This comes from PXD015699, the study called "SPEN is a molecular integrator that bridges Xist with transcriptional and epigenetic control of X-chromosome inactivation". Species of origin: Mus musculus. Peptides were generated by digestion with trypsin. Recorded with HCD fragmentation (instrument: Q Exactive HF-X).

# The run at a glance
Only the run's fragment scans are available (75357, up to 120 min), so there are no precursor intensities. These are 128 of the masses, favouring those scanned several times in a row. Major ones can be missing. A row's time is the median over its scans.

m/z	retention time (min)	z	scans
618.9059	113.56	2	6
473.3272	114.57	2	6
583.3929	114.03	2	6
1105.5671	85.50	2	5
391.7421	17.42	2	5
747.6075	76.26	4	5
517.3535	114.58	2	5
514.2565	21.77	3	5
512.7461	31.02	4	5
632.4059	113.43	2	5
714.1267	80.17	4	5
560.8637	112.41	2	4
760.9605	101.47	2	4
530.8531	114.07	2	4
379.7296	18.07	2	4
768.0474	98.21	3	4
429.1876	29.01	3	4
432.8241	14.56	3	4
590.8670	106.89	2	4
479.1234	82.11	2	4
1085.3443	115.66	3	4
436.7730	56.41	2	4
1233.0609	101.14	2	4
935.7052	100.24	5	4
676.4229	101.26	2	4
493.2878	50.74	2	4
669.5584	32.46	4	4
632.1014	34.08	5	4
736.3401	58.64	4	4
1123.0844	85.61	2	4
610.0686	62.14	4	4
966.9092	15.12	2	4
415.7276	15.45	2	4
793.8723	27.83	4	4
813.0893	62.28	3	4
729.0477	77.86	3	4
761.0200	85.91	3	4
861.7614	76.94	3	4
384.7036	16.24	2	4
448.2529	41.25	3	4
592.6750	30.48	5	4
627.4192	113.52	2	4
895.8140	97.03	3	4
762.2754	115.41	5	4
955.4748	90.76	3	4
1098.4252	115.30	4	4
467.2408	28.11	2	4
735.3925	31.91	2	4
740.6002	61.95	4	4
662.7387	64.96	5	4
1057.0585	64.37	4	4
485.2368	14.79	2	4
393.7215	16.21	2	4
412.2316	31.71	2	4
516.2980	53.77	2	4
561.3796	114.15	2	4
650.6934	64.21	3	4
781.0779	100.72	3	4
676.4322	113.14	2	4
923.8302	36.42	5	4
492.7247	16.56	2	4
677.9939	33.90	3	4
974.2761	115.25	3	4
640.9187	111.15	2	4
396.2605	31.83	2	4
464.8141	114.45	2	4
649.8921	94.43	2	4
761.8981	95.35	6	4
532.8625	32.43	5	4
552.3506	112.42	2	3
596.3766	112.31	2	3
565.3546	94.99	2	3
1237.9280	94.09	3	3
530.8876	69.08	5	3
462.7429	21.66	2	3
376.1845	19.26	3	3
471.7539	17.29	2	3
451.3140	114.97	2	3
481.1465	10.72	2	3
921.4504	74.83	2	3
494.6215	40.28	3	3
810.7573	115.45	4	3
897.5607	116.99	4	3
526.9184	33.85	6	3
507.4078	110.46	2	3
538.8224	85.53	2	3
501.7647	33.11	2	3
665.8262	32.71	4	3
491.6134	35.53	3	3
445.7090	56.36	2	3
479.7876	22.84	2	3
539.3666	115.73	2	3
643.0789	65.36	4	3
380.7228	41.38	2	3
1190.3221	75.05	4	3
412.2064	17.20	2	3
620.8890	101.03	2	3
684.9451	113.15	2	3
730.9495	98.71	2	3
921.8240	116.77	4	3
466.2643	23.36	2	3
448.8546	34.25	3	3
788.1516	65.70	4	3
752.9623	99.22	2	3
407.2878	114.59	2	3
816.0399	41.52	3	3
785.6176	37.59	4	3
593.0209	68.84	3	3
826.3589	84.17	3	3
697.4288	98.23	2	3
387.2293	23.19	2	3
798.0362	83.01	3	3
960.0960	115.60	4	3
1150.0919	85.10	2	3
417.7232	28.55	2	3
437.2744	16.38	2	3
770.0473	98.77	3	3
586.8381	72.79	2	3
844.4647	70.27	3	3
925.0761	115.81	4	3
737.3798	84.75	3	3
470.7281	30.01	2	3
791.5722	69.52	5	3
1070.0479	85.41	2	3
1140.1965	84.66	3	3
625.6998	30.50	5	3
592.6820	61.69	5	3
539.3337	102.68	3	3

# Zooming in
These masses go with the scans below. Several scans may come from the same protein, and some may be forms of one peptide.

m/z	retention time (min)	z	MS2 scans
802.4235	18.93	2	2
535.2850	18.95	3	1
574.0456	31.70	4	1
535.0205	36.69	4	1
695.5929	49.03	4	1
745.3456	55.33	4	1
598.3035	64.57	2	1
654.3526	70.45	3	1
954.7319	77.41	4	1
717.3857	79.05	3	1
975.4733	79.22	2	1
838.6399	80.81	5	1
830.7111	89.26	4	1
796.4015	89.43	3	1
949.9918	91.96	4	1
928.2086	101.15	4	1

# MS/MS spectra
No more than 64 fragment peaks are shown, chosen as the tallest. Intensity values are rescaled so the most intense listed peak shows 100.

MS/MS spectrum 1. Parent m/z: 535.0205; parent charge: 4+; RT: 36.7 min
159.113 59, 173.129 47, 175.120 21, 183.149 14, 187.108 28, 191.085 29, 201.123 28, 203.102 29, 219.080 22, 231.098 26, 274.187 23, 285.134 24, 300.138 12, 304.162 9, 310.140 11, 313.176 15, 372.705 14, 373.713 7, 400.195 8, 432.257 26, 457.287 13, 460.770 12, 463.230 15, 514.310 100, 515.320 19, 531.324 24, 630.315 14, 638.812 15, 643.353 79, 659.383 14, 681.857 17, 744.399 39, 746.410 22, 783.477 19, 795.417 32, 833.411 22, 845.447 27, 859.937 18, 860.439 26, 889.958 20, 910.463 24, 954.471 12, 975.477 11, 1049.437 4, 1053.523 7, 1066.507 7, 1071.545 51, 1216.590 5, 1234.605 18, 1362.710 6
Matched peaks: 457.287 is y4, 514.310 is y5 +G, 643.353 is y6 +E, 744.399 is y7 +T, 372.705 is y7++, 845.447 is y8 +T, 1071.545 is y10 +PE, 1234.605 is y11 +Y, 1362.710 is y12 +K, 681.857 is y12++, 795.417 is y15++ +GGI, 859.937 is y16++ +E, 910.463 is y17++ +T, 219.080 is b2 +MS, 313.176 is y6-H2O++, 1053.523 is y10-H2O, 1216.590 is y11-H2O, 300.138 is b3-H2O, 191.085 is a2, 159.113 is int(SV-CO), 173.129 is int(VT-CO), 187.108 is int(SV), 201.123 is int(VT), 203.102 is int(TT), 231.098 is int(TE), 400.195 is int(EGGR), 860.439 is y16++ iso1
Plausible peptides:
1) MSVTEGGIKYPETTEGGRPK (firm)

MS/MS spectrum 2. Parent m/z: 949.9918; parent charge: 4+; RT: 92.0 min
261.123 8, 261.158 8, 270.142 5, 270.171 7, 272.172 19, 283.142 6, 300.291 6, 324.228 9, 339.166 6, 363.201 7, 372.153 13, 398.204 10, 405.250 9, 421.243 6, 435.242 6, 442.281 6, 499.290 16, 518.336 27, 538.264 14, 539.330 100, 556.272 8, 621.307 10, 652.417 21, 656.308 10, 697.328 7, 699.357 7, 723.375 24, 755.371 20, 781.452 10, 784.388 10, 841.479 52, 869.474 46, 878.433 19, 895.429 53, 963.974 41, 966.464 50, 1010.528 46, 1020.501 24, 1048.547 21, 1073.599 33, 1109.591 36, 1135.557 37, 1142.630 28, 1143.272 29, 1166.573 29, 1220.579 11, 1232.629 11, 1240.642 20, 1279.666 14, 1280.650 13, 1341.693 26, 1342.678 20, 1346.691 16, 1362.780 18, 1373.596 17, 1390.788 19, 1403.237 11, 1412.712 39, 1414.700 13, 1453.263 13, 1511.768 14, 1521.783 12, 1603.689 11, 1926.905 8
Matched peaks: 272.172 is y2 +PR, 442.281 is y4 +GL, 539.330 is y5 +P, 270.171 is y5++, 652.417 is y6 +L, 781.452 is y7 +E, 1010.528 is y9 +DN, 1109.591 is y10 +V, 1240.642 is y11 +M, 1341.693 is y12 +T, 1412.712 is y13 +A, 1511.768 is y14 +V, 1346.691 is y24++, 1403.237 is y25++ +I, 372.153 is b3 +NEQ
Plausible peptides:
1) NEQNGAAAHVIAEDVKLLQFHVATMVDNELPGLPR (good)

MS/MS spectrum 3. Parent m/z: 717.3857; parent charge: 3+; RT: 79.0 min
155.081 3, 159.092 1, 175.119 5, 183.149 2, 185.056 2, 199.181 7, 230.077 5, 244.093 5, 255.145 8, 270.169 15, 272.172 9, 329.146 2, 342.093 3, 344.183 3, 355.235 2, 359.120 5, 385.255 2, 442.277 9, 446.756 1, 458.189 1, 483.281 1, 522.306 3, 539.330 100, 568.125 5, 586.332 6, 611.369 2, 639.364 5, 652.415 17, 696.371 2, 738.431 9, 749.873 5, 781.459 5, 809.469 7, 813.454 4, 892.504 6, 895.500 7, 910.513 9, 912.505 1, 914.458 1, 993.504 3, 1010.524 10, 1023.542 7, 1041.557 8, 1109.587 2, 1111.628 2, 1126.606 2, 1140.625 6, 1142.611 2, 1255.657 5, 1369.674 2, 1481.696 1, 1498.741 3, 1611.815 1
Relative to scan 2, the neutral mass is about 1646.80 Da lighter. Shared peaks include scan 2's y2, y4, y5, y5++, y6, y7, y9 and y10.
Matched peaks: 175.119 is y1 +R, 272.172 is y2 +P, 385.255 is y3 +L, 442.277 is y4 +G, 539.330 is y5 +P, 270.169 is y5++, 652.415 is y6 +L, 781.459 is y7 +E, 895.500 is y8 +N, 1010.524 is y9 +D, 1109.587 is y10 +V, 355.235 is b3 +LLQ, 639.364 is b5 +FH, 738.431 is b6 +V, 809.469 is b7 +A, 910.513 is b8 +T, 1041.557 is b9 +M, 1140.625 is b10 +V, 1255.657 is b11 +D, 1498.741 is b13 +NE, 749.873 is b13++, 1611.815 is b14 +L, 255.145 is y2-NH3, 522.306 is y5-NH3, 993.504 is y9-NH3, 892.504 is b8-H2O, 446.756 is b8-H2O++, 1023.542 is b9-H2O, 1481.696 is b13-NH3, 199.181 is a2, 611.369 is a5, 155.081 is int(PG), 230.077 is int(DN), 244.093 is int(NE), 329.146 is int(VDN), 359.120 is int(DNE), 458.189 is int(VDNE)
Plausible peptides:
1) LLQFHVATMVDNELPGLPR (firm)

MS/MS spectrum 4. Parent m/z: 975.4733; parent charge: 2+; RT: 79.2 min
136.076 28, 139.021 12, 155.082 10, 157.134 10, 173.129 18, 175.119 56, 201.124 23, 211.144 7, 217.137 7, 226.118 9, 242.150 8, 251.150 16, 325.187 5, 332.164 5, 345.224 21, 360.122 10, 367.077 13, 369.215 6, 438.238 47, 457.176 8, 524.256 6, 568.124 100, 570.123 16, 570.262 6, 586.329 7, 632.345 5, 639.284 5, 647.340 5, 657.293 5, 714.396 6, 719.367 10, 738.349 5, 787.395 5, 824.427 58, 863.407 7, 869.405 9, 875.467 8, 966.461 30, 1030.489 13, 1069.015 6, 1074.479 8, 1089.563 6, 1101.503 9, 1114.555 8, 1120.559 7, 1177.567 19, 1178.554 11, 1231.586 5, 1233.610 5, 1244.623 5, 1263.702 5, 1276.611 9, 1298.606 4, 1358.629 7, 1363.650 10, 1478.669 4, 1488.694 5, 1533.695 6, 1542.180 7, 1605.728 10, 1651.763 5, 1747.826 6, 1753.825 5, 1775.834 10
Matched peaks: 175.119 is y1 +R, 345.224 is y3 +AV, 632.345 is y6 +TGE, 719.367 is y7 +S, 875.467 is y8 +R, 524.256 is y10++ +GD, 647.340 is y12++ +VF, 824.427 is y16++, 360.122 is b3 +(ac)-MEG, 457.176 is b4 +P, 570.262 is b5 +L, 657.293 is b6 +S, 1231.586 is b11, 1605.728 is b15, 1775.834 is b17 +AV, 1030.489 is y10-NH3, 1177.567 is y11-NH3, 1276.611 is y12-NH3, 1363.650 is y13-NH3, 787.395 is y15-NH3++, 639.284 is b6-H2O, 738.349 is b7-H2O, 1747.826 is a17, 966.461 is prec-H2O++
Plausible peptides:
1) (ac)-MEGPLSVFGDRSTGEAVR (firm)
Likely interfering peptide: TVMIAAISPSSLTYEDTYNTLKYADR, charge 3, m/z 975.15; its peaks: 201.124 is b2, 332.164 is b3, 1244.623 is y10, 1488.694 is y12, 1651.763 is y13

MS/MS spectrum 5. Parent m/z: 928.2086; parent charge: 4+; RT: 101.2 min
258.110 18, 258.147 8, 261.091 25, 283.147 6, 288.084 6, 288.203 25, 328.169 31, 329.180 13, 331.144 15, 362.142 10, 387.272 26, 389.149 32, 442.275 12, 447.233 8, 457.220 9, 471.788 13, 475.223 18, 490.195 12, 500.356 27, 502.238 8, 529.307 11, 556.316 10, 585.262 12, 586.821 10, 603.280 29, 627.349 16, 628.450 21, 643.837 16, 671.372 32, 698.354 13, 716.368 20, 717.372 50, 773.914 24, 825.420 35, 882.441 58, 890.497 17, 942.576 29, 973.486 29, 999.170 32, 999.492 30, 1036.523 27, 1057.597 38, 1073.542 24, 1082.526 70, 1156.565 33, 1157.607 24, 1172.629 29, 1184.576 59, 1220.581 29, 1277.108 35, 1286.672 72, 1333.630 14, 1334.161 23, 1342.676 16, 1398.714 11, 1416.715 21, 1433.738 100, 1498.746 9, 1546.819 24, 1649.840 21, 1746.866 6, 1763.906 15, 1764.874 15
Matched peaks: 288.203 is y2 +LR, 387.272 is y3 +V, 500.356 is y4 +L, 628.450 is y5 +K, 942.576 is y8 +NAE, 471.788 is y8++, 1057.597 is y9 +D, 529.307 is y9++, 1172.629 is y10 +D, 586.821 is y10++, 1286.672 is y11 +N, 643.837 is y11++, 1433.738 is y12 +F, 717.372 is y12++, 1649.840 is y14 +CI, 825.420 is y14++, 882.441 is y15++ +N, 1184.576 is y21++, 1277.108 is y23++ +NA, 1333.630 is y24++ +I, 1036.523 is y28+++, 475.223 is b4, 603.280 is b5 +Q, 716.368 is b6 +I, 1546.819 is b14, 773.914 is b14++, 1416.715 is y12-NH3, 1746.866 is y15-NH3, 328.169 is b3-H2O, 457.220 is b4-H2O, 585.262 is b5-H2O, 698.354 is b6-H2O, 258.110 is int(EQ), 258.147 is int(EK), 261.091 is int(ME), 288.084 is int(GDD), 329.180 is int(AEK), 331.144 is int(LNC), 362.142 is int(TME), 389.149 is int(MEQ), 490.195 is int(TMEQ)
Plausible peptides:
1) LTMEQIAEKINAGFGDDLNCIFNDDNAEKLVLR (firm)

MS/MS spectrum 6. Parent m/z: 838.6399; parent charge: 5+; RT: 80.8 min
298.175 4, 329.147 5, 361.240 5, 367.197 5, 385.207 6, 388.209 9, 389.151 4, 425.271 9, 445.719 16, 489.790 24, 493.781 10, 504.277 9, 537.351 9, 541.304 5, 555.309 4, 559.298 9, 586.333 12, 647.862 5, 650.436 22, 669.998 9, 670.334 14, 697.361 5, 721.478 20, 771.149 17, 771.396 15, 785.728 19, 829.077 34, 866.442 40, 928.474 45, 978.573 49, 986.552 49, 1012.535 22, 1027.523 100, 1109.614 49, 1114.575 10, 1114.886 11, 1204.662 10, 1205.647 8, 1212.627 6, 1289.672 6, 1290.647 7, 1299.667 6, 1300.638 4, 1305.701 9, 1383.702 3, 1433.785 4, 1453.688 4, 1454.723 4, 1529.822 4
Matched peaks: 504.277 is y4, 388.209 is y6++ +RD, 445.719 is y7++ +D, 669.998 is y17+++, 785.728 is y20+++ +YAL, 866.442 is y22+++ +LE, 928.474 is y24+++ +SV, 1027.523 is y27+++ +PTV, 537.351 is b5, 650.436 is b6 +L, 721.478 is b7 +A, 361.240 is b7++, 425.271 is b8++ +Q, 978.573 is b9 +E, 489.790 is b9++, 1109.614 is b10 +M, 555.309 is b10++, 1290.647 is y22-NH3++, 1383.702 is y24-NH3++, 298.175 is int(PTV), 329.147 is int(AQE), 385.207 is int(PTVS), 389.151 is int(QEM), 670.334 is y17+++ iso1
Plausible peptides:
1) IRGPLLAQEMPTVSVLEYALPQRPLQGPEDDRDLSER (good)

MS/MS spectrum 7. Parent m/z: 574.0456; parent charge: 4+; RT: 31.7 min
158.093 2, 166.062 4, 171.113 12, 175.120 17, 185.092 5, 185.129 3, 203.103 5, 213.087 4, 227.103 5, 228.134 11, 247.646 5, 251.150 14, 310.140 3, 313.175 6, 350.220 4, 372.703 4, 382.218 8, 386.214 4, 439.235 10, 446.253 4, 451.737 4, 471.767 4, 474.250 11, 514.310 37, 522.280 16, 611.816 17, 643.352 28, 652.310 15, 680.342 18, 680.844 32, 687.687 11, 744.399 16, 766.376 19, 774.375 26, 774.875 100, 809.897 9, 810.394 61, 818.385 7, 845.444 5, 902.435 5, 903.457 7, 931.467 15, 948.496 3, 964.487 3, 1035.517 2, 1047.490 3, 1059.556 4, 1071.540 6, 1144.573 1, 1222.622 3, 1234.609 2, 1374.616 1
Compared with scan 1, this peptide measures about 156.10 Da heavier. Recurring here: scan 1's y5, y6, y7, y7++, y8, y10 and y11.
Matched peaks: 514.310 is y5, 643.352 is y6 +E, 744.399 is y7 +T, 372.703 is y7++, 845.444 is y8 +T, 1071.540 is y10 +PE, 1234.609 is y11 +Y, 474.250 is b4, 818.385 is b8, 931.467 is b9 +I, 1059.556 is b10 +K, 1222.622 is b11 +Y, 611.816 is b11++, 313.175 is y6-H2O++, 766.376 is b14-H2O++, 446.253 is a4, 228.134 is int(GGI)
Plausible peptides:
1) RMSVTEGGIKYPETTEGGRPK (good)

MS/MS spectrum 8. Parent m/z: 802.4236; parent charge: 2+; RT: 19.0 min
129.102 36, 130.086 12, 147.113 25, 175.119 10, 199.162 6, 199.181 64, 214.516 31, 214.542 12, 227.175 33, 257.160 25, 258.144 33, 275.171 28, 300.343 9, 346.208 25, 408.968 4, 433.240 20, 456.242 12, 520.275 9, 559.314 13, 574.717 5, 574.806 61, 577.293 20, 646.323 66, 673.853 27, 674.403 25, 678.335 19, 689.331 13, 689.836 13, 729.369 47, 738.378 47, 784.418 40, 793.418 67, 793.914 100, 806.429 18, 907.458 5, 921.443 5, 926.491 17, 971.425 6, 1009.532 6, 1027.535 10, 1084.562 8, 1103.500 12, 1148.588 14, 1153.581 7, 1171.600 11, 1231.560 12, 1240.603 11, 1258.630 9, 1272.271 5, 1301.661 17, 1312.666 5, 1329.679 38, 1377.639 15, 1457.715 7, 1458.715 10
Matched peaks: 147.113 is y1 +K, 275.171 is y2 +Q, 346.208 is y3 +A, 433.240 is y4 +S, 520.275 is y5 +S, 577.293 is y6 +G, 678.335 is y7 +T, 806.429 is y8 +K, 921.443 is y9 +D, 1148.588 is y11 +AR, 574.806 is y11++, 1377.639 is y13 +ND, 689.331 is y13++, 227.175 is b2 +IL, 456.242 is b4 +ND, 926.491 is b8, 1027.535 is b9 +T, 1084.562 is b10 +G, 1171.600 is b11 +S, 1258.630 is b12 +S, 1329.679 is b13 +A, 1457.715 is b14 +Q, 729.369 is b14++, 129.102 is y1-H2O, 130.086 is y1-NH3, 257.160 is y2-H2O, 258.144 is y2-NH3, 1009.532 is b9-H2O, 1153.581 is b11-H2O, 1240.603 is b12-H2O, 1312.666 is b13-NH3, 199.181 is a2, 793.418 is prec-H2O++, 793.914 is prec-NH3++, 689.836 is y13++ iso1, 1458.715 is b14 iso1
Plausible peptides:
1) ILNDARDKTGSSAQK (firm)

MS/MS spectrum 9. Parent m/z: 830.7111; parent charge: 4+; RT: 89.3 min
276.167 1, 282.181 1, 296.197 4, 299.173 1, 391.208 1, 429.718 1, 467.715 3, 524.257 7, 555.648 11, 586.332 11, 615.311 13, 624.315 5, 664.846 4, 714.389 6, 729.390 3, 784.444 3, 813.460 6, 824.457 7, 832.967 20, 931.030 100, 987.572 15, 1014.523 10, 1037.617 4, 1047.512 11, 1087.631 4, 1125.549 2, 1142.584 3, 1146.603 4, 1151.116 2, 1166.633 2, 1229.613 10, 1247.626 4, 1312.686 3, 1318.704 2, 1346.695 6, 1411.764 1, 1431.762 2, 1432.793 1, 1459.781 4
Matched peaks: 784.444 is y15++, 832.967 is y16++ +P, 555.648 is y16+++, 931.030 is y18++ +PV, 987.572 is y19++ +L, 1087.631 is y21++ +TV, 391.208 is b3 +YAR, 467.715 is b7++, 1047.512 is b8 +I, 524.257 is b8++, 1247.626 is b10 +VT, 624.315 is b10++, 1346.695 is b11 +V, 1459.781 is b12 +L, 824.457 is y16-NH3++, 1229.613 is b10-H2O, 615.311 is b10-H2O++, 664.846 is b11-H2O++, 1318.704 is a11
Plausible peptides:
1) YARPEWMIVTVLPVPPLSVRPAVVMQGSAR (good)

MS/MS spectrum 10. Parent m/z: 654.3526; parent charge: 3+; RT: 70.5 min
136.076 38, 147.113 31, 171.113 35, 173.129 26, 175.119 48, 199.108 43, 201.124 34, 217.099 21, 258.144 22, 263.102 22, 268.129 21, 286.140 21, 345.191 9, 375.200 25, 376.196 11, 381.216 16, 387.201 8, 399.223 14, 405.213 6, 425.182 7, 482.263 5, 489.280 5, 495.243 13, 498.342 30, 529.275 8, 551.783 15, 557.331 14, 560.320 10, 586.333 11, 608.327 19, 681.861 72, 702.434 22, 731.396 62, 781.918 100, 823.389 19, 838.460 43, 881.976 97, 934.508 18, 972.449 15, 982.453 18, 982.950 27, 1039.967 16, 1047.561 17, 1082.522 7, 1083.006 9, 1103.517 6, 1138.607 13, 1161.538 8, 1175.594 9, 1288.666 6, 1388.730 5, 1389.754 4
Matched peaks: 175.119 is y1 +R, 375.200 is y3 +AE, 495.243 is y9++, 551.783 is y10++ +L, 608.327 is y11++ +L, 681.861 is y12++ +F, 731.396 is y13++ +V, 781.918 is y14++ +T, 838.460 is y15++ +L, 881.976 is y16++ +S, 199.108 is b2 +TP, 286.140 is b3 +S, 399.223 is b4 +L, 972.449 is y9-NH3, 268.129 is b3-H2O, 381.216 is b4-H2O, 482.263 is b5-H2O, 171.113 is a2, 258.144 is a3, 173.129 is int(SL-CO), 201.124 is int(SL)
Plausible peptides:
1) TPSLTVFLLGQSARDAER (firm)

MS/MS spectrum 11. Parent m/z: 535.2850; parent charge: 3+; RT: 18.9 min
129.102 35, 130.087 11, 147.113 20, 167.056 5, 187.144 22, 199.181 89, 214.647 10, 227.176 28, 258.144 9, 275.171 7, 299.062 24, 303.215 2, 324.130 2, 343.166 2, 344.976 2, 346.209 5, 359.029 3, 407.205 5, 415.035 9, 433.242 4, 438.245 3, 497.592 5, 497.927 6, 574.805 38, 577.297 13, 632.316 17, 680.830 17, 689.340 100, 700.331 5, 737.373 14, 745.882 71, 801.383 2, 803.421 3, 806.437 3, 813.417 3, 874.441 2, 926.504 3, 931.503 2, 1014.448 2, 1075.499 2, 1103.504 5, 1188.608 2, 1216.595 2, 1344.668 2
The same neutral mass as scan 8, in a different charge state and at about the same time. The peaks in common include scan 8's y1, y2, y3, y4, y6, y8, y11++ and y13++.
Matched peaks: 147.113 is y1 +K, 275.171 is y2 +Q, 346.209 is y3 +A, 433.242 is y4 +S, 577.297 is y6 +GS, 806.437 is y8 +KT, 574.805 is y11++ +ARD, 632.316 is y12++ +D, 689.340 is y13++ +N, 745.882 is y14++ +L, 497.592 is y14+++, 227.176 is b2 +IL, 926.504 is b8, 129.102 is y1-H2O, 130.087 is y1-NH3, 258.144 is y2-NH3, 680.830 is y13-NH3++, 737.373 is y14-NH3++, 199.181 is a2, 497.927 is y14+++ iso1
Plausible peptides:
1) ILNDARDKTGSSAQK (firm)

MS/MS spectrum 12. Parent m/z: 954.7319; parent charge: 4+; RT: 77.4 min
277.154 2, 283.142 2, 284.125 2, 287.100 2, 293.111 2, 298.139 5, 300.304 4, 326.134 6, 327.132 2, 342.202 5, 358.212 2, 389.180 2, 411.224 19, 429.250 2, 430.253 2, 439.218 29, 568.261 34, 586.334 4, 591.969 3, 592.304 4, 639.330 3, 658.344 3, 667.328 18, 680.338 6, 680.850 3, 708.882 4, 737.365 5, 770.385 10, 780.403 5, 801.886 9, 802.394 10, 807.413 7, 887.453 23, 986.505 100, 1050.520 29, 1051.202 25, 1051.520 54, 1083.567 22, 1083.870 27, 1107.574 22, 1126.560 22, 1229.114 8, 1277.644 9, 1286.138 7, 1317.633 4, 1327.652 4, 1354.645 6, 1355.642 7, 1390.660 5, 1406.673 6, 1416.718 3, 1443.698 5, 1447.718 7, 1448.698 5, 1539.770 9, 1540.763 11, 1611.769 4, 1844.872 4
Matched peaks: 887.453 is y15++, 591.969 is y15+++, 986.505 is y17++ +PT, 1107.574 is y19++ +LE, 1229.114 is y21++ +NE, 1286.138 is y22++ +N, 1354.645 is y23++ +H, 1050.520 is y27+++, 1083.567 is y28+++ +V, 1126.560 is y29+++ +E, 326.134 is b3 +(pyro)-QDV, 439.218 is b4 +I, 568.261 is b5 +E, 667.328 is b6 +V, 780.403 is b7 +I, 680.338 is b12++, 737.365 is b13++ +N, 801.886 is b14++ +E, 1844.872 is b16 +LE, 298.139 is a3, 411.224 is a4, 639.330 is a6, 342.202 is int(VIE), 592.304 is y15+++ iso1, 802.394 is b14++ iso1
Plausible peptides:
1) (pyro)-QDVIEVIEKAHNNELEPTPGNTLRQTFENQVNR (good)

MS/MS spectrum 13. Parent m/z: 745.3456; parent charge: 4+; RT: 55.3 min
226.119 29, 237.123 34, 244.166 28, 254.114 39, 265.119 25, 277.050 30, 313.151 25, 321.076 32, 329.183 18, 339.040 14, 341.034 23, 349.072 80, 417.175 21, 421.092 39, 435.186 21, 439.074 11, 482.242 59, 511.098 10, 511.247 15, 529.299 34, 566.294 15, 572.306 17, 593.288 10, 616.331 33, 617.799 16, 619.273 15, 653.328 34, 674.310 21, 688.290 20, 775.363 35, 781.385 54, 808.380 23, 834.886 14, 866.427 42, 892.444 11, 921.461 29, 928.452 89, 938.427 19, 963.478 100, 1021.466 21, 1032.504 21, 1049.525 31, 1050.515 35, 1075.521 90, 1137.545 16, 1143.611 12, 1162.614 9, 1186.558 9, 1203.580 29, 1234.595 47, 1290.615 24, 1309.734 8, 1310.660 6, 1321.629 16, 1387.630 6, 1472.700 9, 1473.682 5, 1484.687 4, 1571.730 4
Matched peaks: 244.166 is y2 +PK, 529.299 is y5 +PTS, 616.331 is y6 +S, 866.427 is y8 +SY, 963.478 is y9 +P, 482.242 is y9++, 1050.515 is y10 +S, 1137.545 is y11 +S, 1234.595 is y12 +P, 617.799 is y12++, 1321.629 is y13 +S, 1484.687 is y14 +Y, 1571.730 is y15 +S, 834.886 is y16++ +P, 265.119 is b2 +YT, 674.310 is b6, 775.363 is b7 +T, 938.427 is b8 +Y, 1032.504 is y10-H2O, 1021.466 is b9-H2O, 237.123 is a2, 313.151 is int(PQS), 435.186 is int(SPSY), 619.273 is int(PSSPSY)
Plausible peptides:
1) YTPQSPTYTPSSPSYSPSSPSYSPTSPK (firm)

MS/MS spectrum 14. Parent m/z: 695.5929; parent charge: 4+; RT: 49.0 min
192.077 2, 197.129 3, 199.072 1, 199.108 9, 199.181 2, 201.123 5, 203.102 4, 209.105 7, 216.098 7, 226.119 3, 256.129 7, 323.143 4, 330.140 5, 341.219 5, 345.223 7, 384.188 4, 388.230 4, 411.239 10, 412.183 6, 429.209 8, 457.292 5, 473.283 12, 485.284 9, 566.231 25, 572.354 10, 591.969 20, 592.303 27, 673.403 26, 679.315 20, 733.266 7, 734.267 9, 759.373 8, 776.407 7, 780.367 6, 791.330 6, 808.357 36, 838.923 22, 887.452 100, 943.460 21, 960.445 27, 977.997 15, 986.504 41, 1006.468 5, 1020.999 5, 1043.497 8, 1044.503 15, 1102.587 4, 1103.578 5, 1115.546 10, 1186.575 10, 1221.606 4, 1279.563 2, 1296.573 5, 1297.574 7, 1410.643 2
Compared with scan 12, this peptide measures about 1036.56 Da lighter. Recurring here: that scan's y15++, y15+++ and y17++.
Matched peaks: 388.230 is y3 +VNR, 759.373 is y6 +ENQ, 838.923 is y14++, 887.452 is y15++ +P, 591.969 is y15+++, 986.504 is y17++ +PT, 209.105 is b2 +AH, 323.143 is b3 +N, 566.231 is b5 +NE, 679.315 is b6 +L, 808.357 is b7 +E, 977.997 is y17-NH3++, 791.330 is b7-NH3, 780.367 is a7, 199.108 is int(PT), 216.098 is int(NT), 256.129 is int(TPG), 485.284 is int(NTLR), 592.303 is y15+++ iso1
Plausible peptides:
1) AHNNELEPTPGNTLRQTFENQVNR (good)

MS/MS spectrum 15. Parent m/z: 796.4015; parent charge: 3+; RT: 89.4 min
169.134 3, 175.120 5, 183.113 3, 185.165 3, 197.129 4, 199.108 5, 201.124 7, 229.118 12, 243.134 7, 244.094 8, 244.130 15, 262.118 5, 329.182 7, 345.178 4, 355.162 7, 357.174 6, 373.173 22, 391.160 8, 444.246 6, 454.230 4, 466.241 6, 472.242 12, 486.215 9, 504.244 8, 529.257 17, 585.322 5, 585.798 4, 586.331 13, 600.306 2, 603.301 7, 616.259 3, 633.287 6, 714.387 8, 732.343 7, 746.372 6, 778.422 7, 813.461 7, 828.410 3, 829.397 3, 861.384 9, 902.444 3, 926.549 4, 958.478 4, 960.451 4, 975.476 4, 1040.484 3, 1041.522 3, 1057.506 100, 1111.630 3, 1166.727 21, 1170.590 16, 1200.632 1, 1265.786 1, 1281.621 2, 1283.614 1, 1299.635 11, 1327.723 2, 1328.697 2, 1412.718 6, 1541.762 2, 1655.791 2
Matched peaks: 175.120 is y1 +R, 466.241 is y4 +SFG, 603.301 is y5 +H, 732.343 is y6 +E, 861.384 is y7 +E, 960.451 is y8 +V, 1057.506 is y9 +P, 529.257 is y9++, 1170.590 is y10 +I, 585.798 is y10++, 1299.635 is y11 +E, 1412.718 is y12 +L, 1541.762 is y13 +E, 1655.791 is y14 +N, 828.410 is y14++, 958.478 is y16++ +LF, 244.130 is b3 +SGV, 373.173 is b4 +E, 472.242 is b5 +V, 585.322 is b6 +L, 975.476 is b9 +FNE, 1040.484 is y9-NH3, 1281.621 is y11-H2O, 355.162 is b4-H2O, 454.230 is b5-H2O, 714.387 is b7-H2O, 829.397 is b8-NH3, 345.178 is a4, 444.246 is a5, 169.134 is int(PV-CO), 197.129 is int(PV), 201.124 is int(VE-CO), 229.118 is int(VE), 243.134 is int(EL), 244.094 is int(NE), 262.118 is int(FN), 391.160 is int(FNE), 504.244 is int(LFNE)
Plausible peptides:
1) SGVEVLFNELEIPVEEHSFGR (firm)

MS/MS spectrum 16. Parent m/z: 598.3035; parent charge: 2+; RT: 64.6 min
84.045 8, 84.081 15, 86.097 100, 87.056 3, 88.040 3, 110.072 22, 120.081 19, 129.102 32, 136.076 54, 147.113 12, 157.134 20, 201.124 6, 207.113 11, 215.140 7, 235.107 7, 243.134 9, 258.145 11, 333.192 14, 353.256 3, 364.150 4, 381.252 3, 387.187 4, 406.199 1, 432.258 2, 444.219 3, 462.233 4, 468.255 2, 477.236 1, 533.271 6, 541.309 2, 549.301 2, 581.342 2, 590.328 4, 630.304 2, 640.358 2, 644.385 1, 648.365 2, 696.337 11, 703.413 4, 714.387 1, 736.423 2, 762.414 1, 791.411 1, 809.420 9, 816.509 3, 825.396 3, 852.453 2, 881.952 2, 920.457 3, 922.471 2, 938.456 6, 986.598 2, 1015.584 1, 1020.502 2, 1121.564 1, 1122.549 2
Matched peaks: 147.113 is y1 +K, 333.192 is y2 +W, 462.233 is y3 +E, 533.271 is y4 +A, 696.337 is y5 +Y, 809.420 is y6 +L, 938.456 is y7 +E, 258.145 is b3 +SGL, 387.187 is b4 +E, 129.102 is y1-H2O, 444.219 is y3-H2O, 791.411 is y6-H2O, 920.457 is y7-H2O, 207.113 is int(YA-CO), 215.140 is int(LE-CO), 235.107 is int(YA), 243.134 is int(LE), 364.150 is int(YAE), 406.199 is int(ELY), 477.236 is int(ELYA), 84.045 is imm(E-H2O), 84.081 is imm(K-NH3), 86.097 is imm(L/I), 136.076 is imm(Y)
Plausible peptides:
1) SGLELYAEWK (firm)

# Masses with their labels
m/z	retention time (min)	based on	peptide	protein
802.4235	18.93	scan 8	ILNDARDKTGSSAQK	Polr2a
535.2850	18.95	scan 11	ILNDARDKTGSSAQK	Polr2a
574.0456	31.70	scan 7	RMSVTEGGIKYPETTEGGRPK	Polr2a
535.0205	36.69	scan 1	MSVTEGGIKYPETTEGGRPK	Polr2a
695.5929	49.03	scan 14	AHNNELEPTPGNTLRQTFENQVNR	Polr2a
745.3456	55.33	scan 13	YTPQSPTYTPSSPSYSPSSPSYSPTSPK	Polr2a
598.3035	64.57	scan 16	SGLELYAEWK	Polr2a
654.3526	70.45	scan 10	TPSLTVFLLGQSARDAER	Polr2a
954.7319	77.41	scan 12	(pyro)-QDVIEVIEKAHNNELEPTPGNTLRQTFENQVNR	Polr2a
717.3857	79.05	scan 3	LLQFHVATMVDNELPGLPR	Polr2a
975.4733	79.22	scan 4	(ac)-MEGPLSVFGDRSTGEAVR	Tcp1
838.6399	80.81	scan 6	IRGPLLAQEMPTVSVLEYALPQRPLQGPEDDRDLSER	Patl1
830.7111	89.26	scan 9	YARPEWMIVTVLPVPPLSVRPAVVMQGSAR	Polr2a
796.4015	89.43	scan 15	SGVEVLFNELEIPVEEHSFGR	Myo1b
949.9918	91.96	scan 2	NEQNGAAAHVIAEDVKLLQFHVATMVDNELPGLPR	Polr2a
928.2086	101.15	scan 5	LTMEQIAEKINAGFGDDLNCIFNDDNAEKLVLR	Polr2a

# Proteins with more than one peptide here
- Scans 1, 2, 3, 5, 7, 8, 9, 10, 11, 12, 13, 14 and 16: 12 peptides of DNA-directed RNA polymerase II subunit RPB1 (Polr2a, P08775). These scans cover residues 33-53, 194-203, 242-271, 293-327, 711-758, 1136-1153, 1226-1258 and 1811-1838 of its 1970 residues.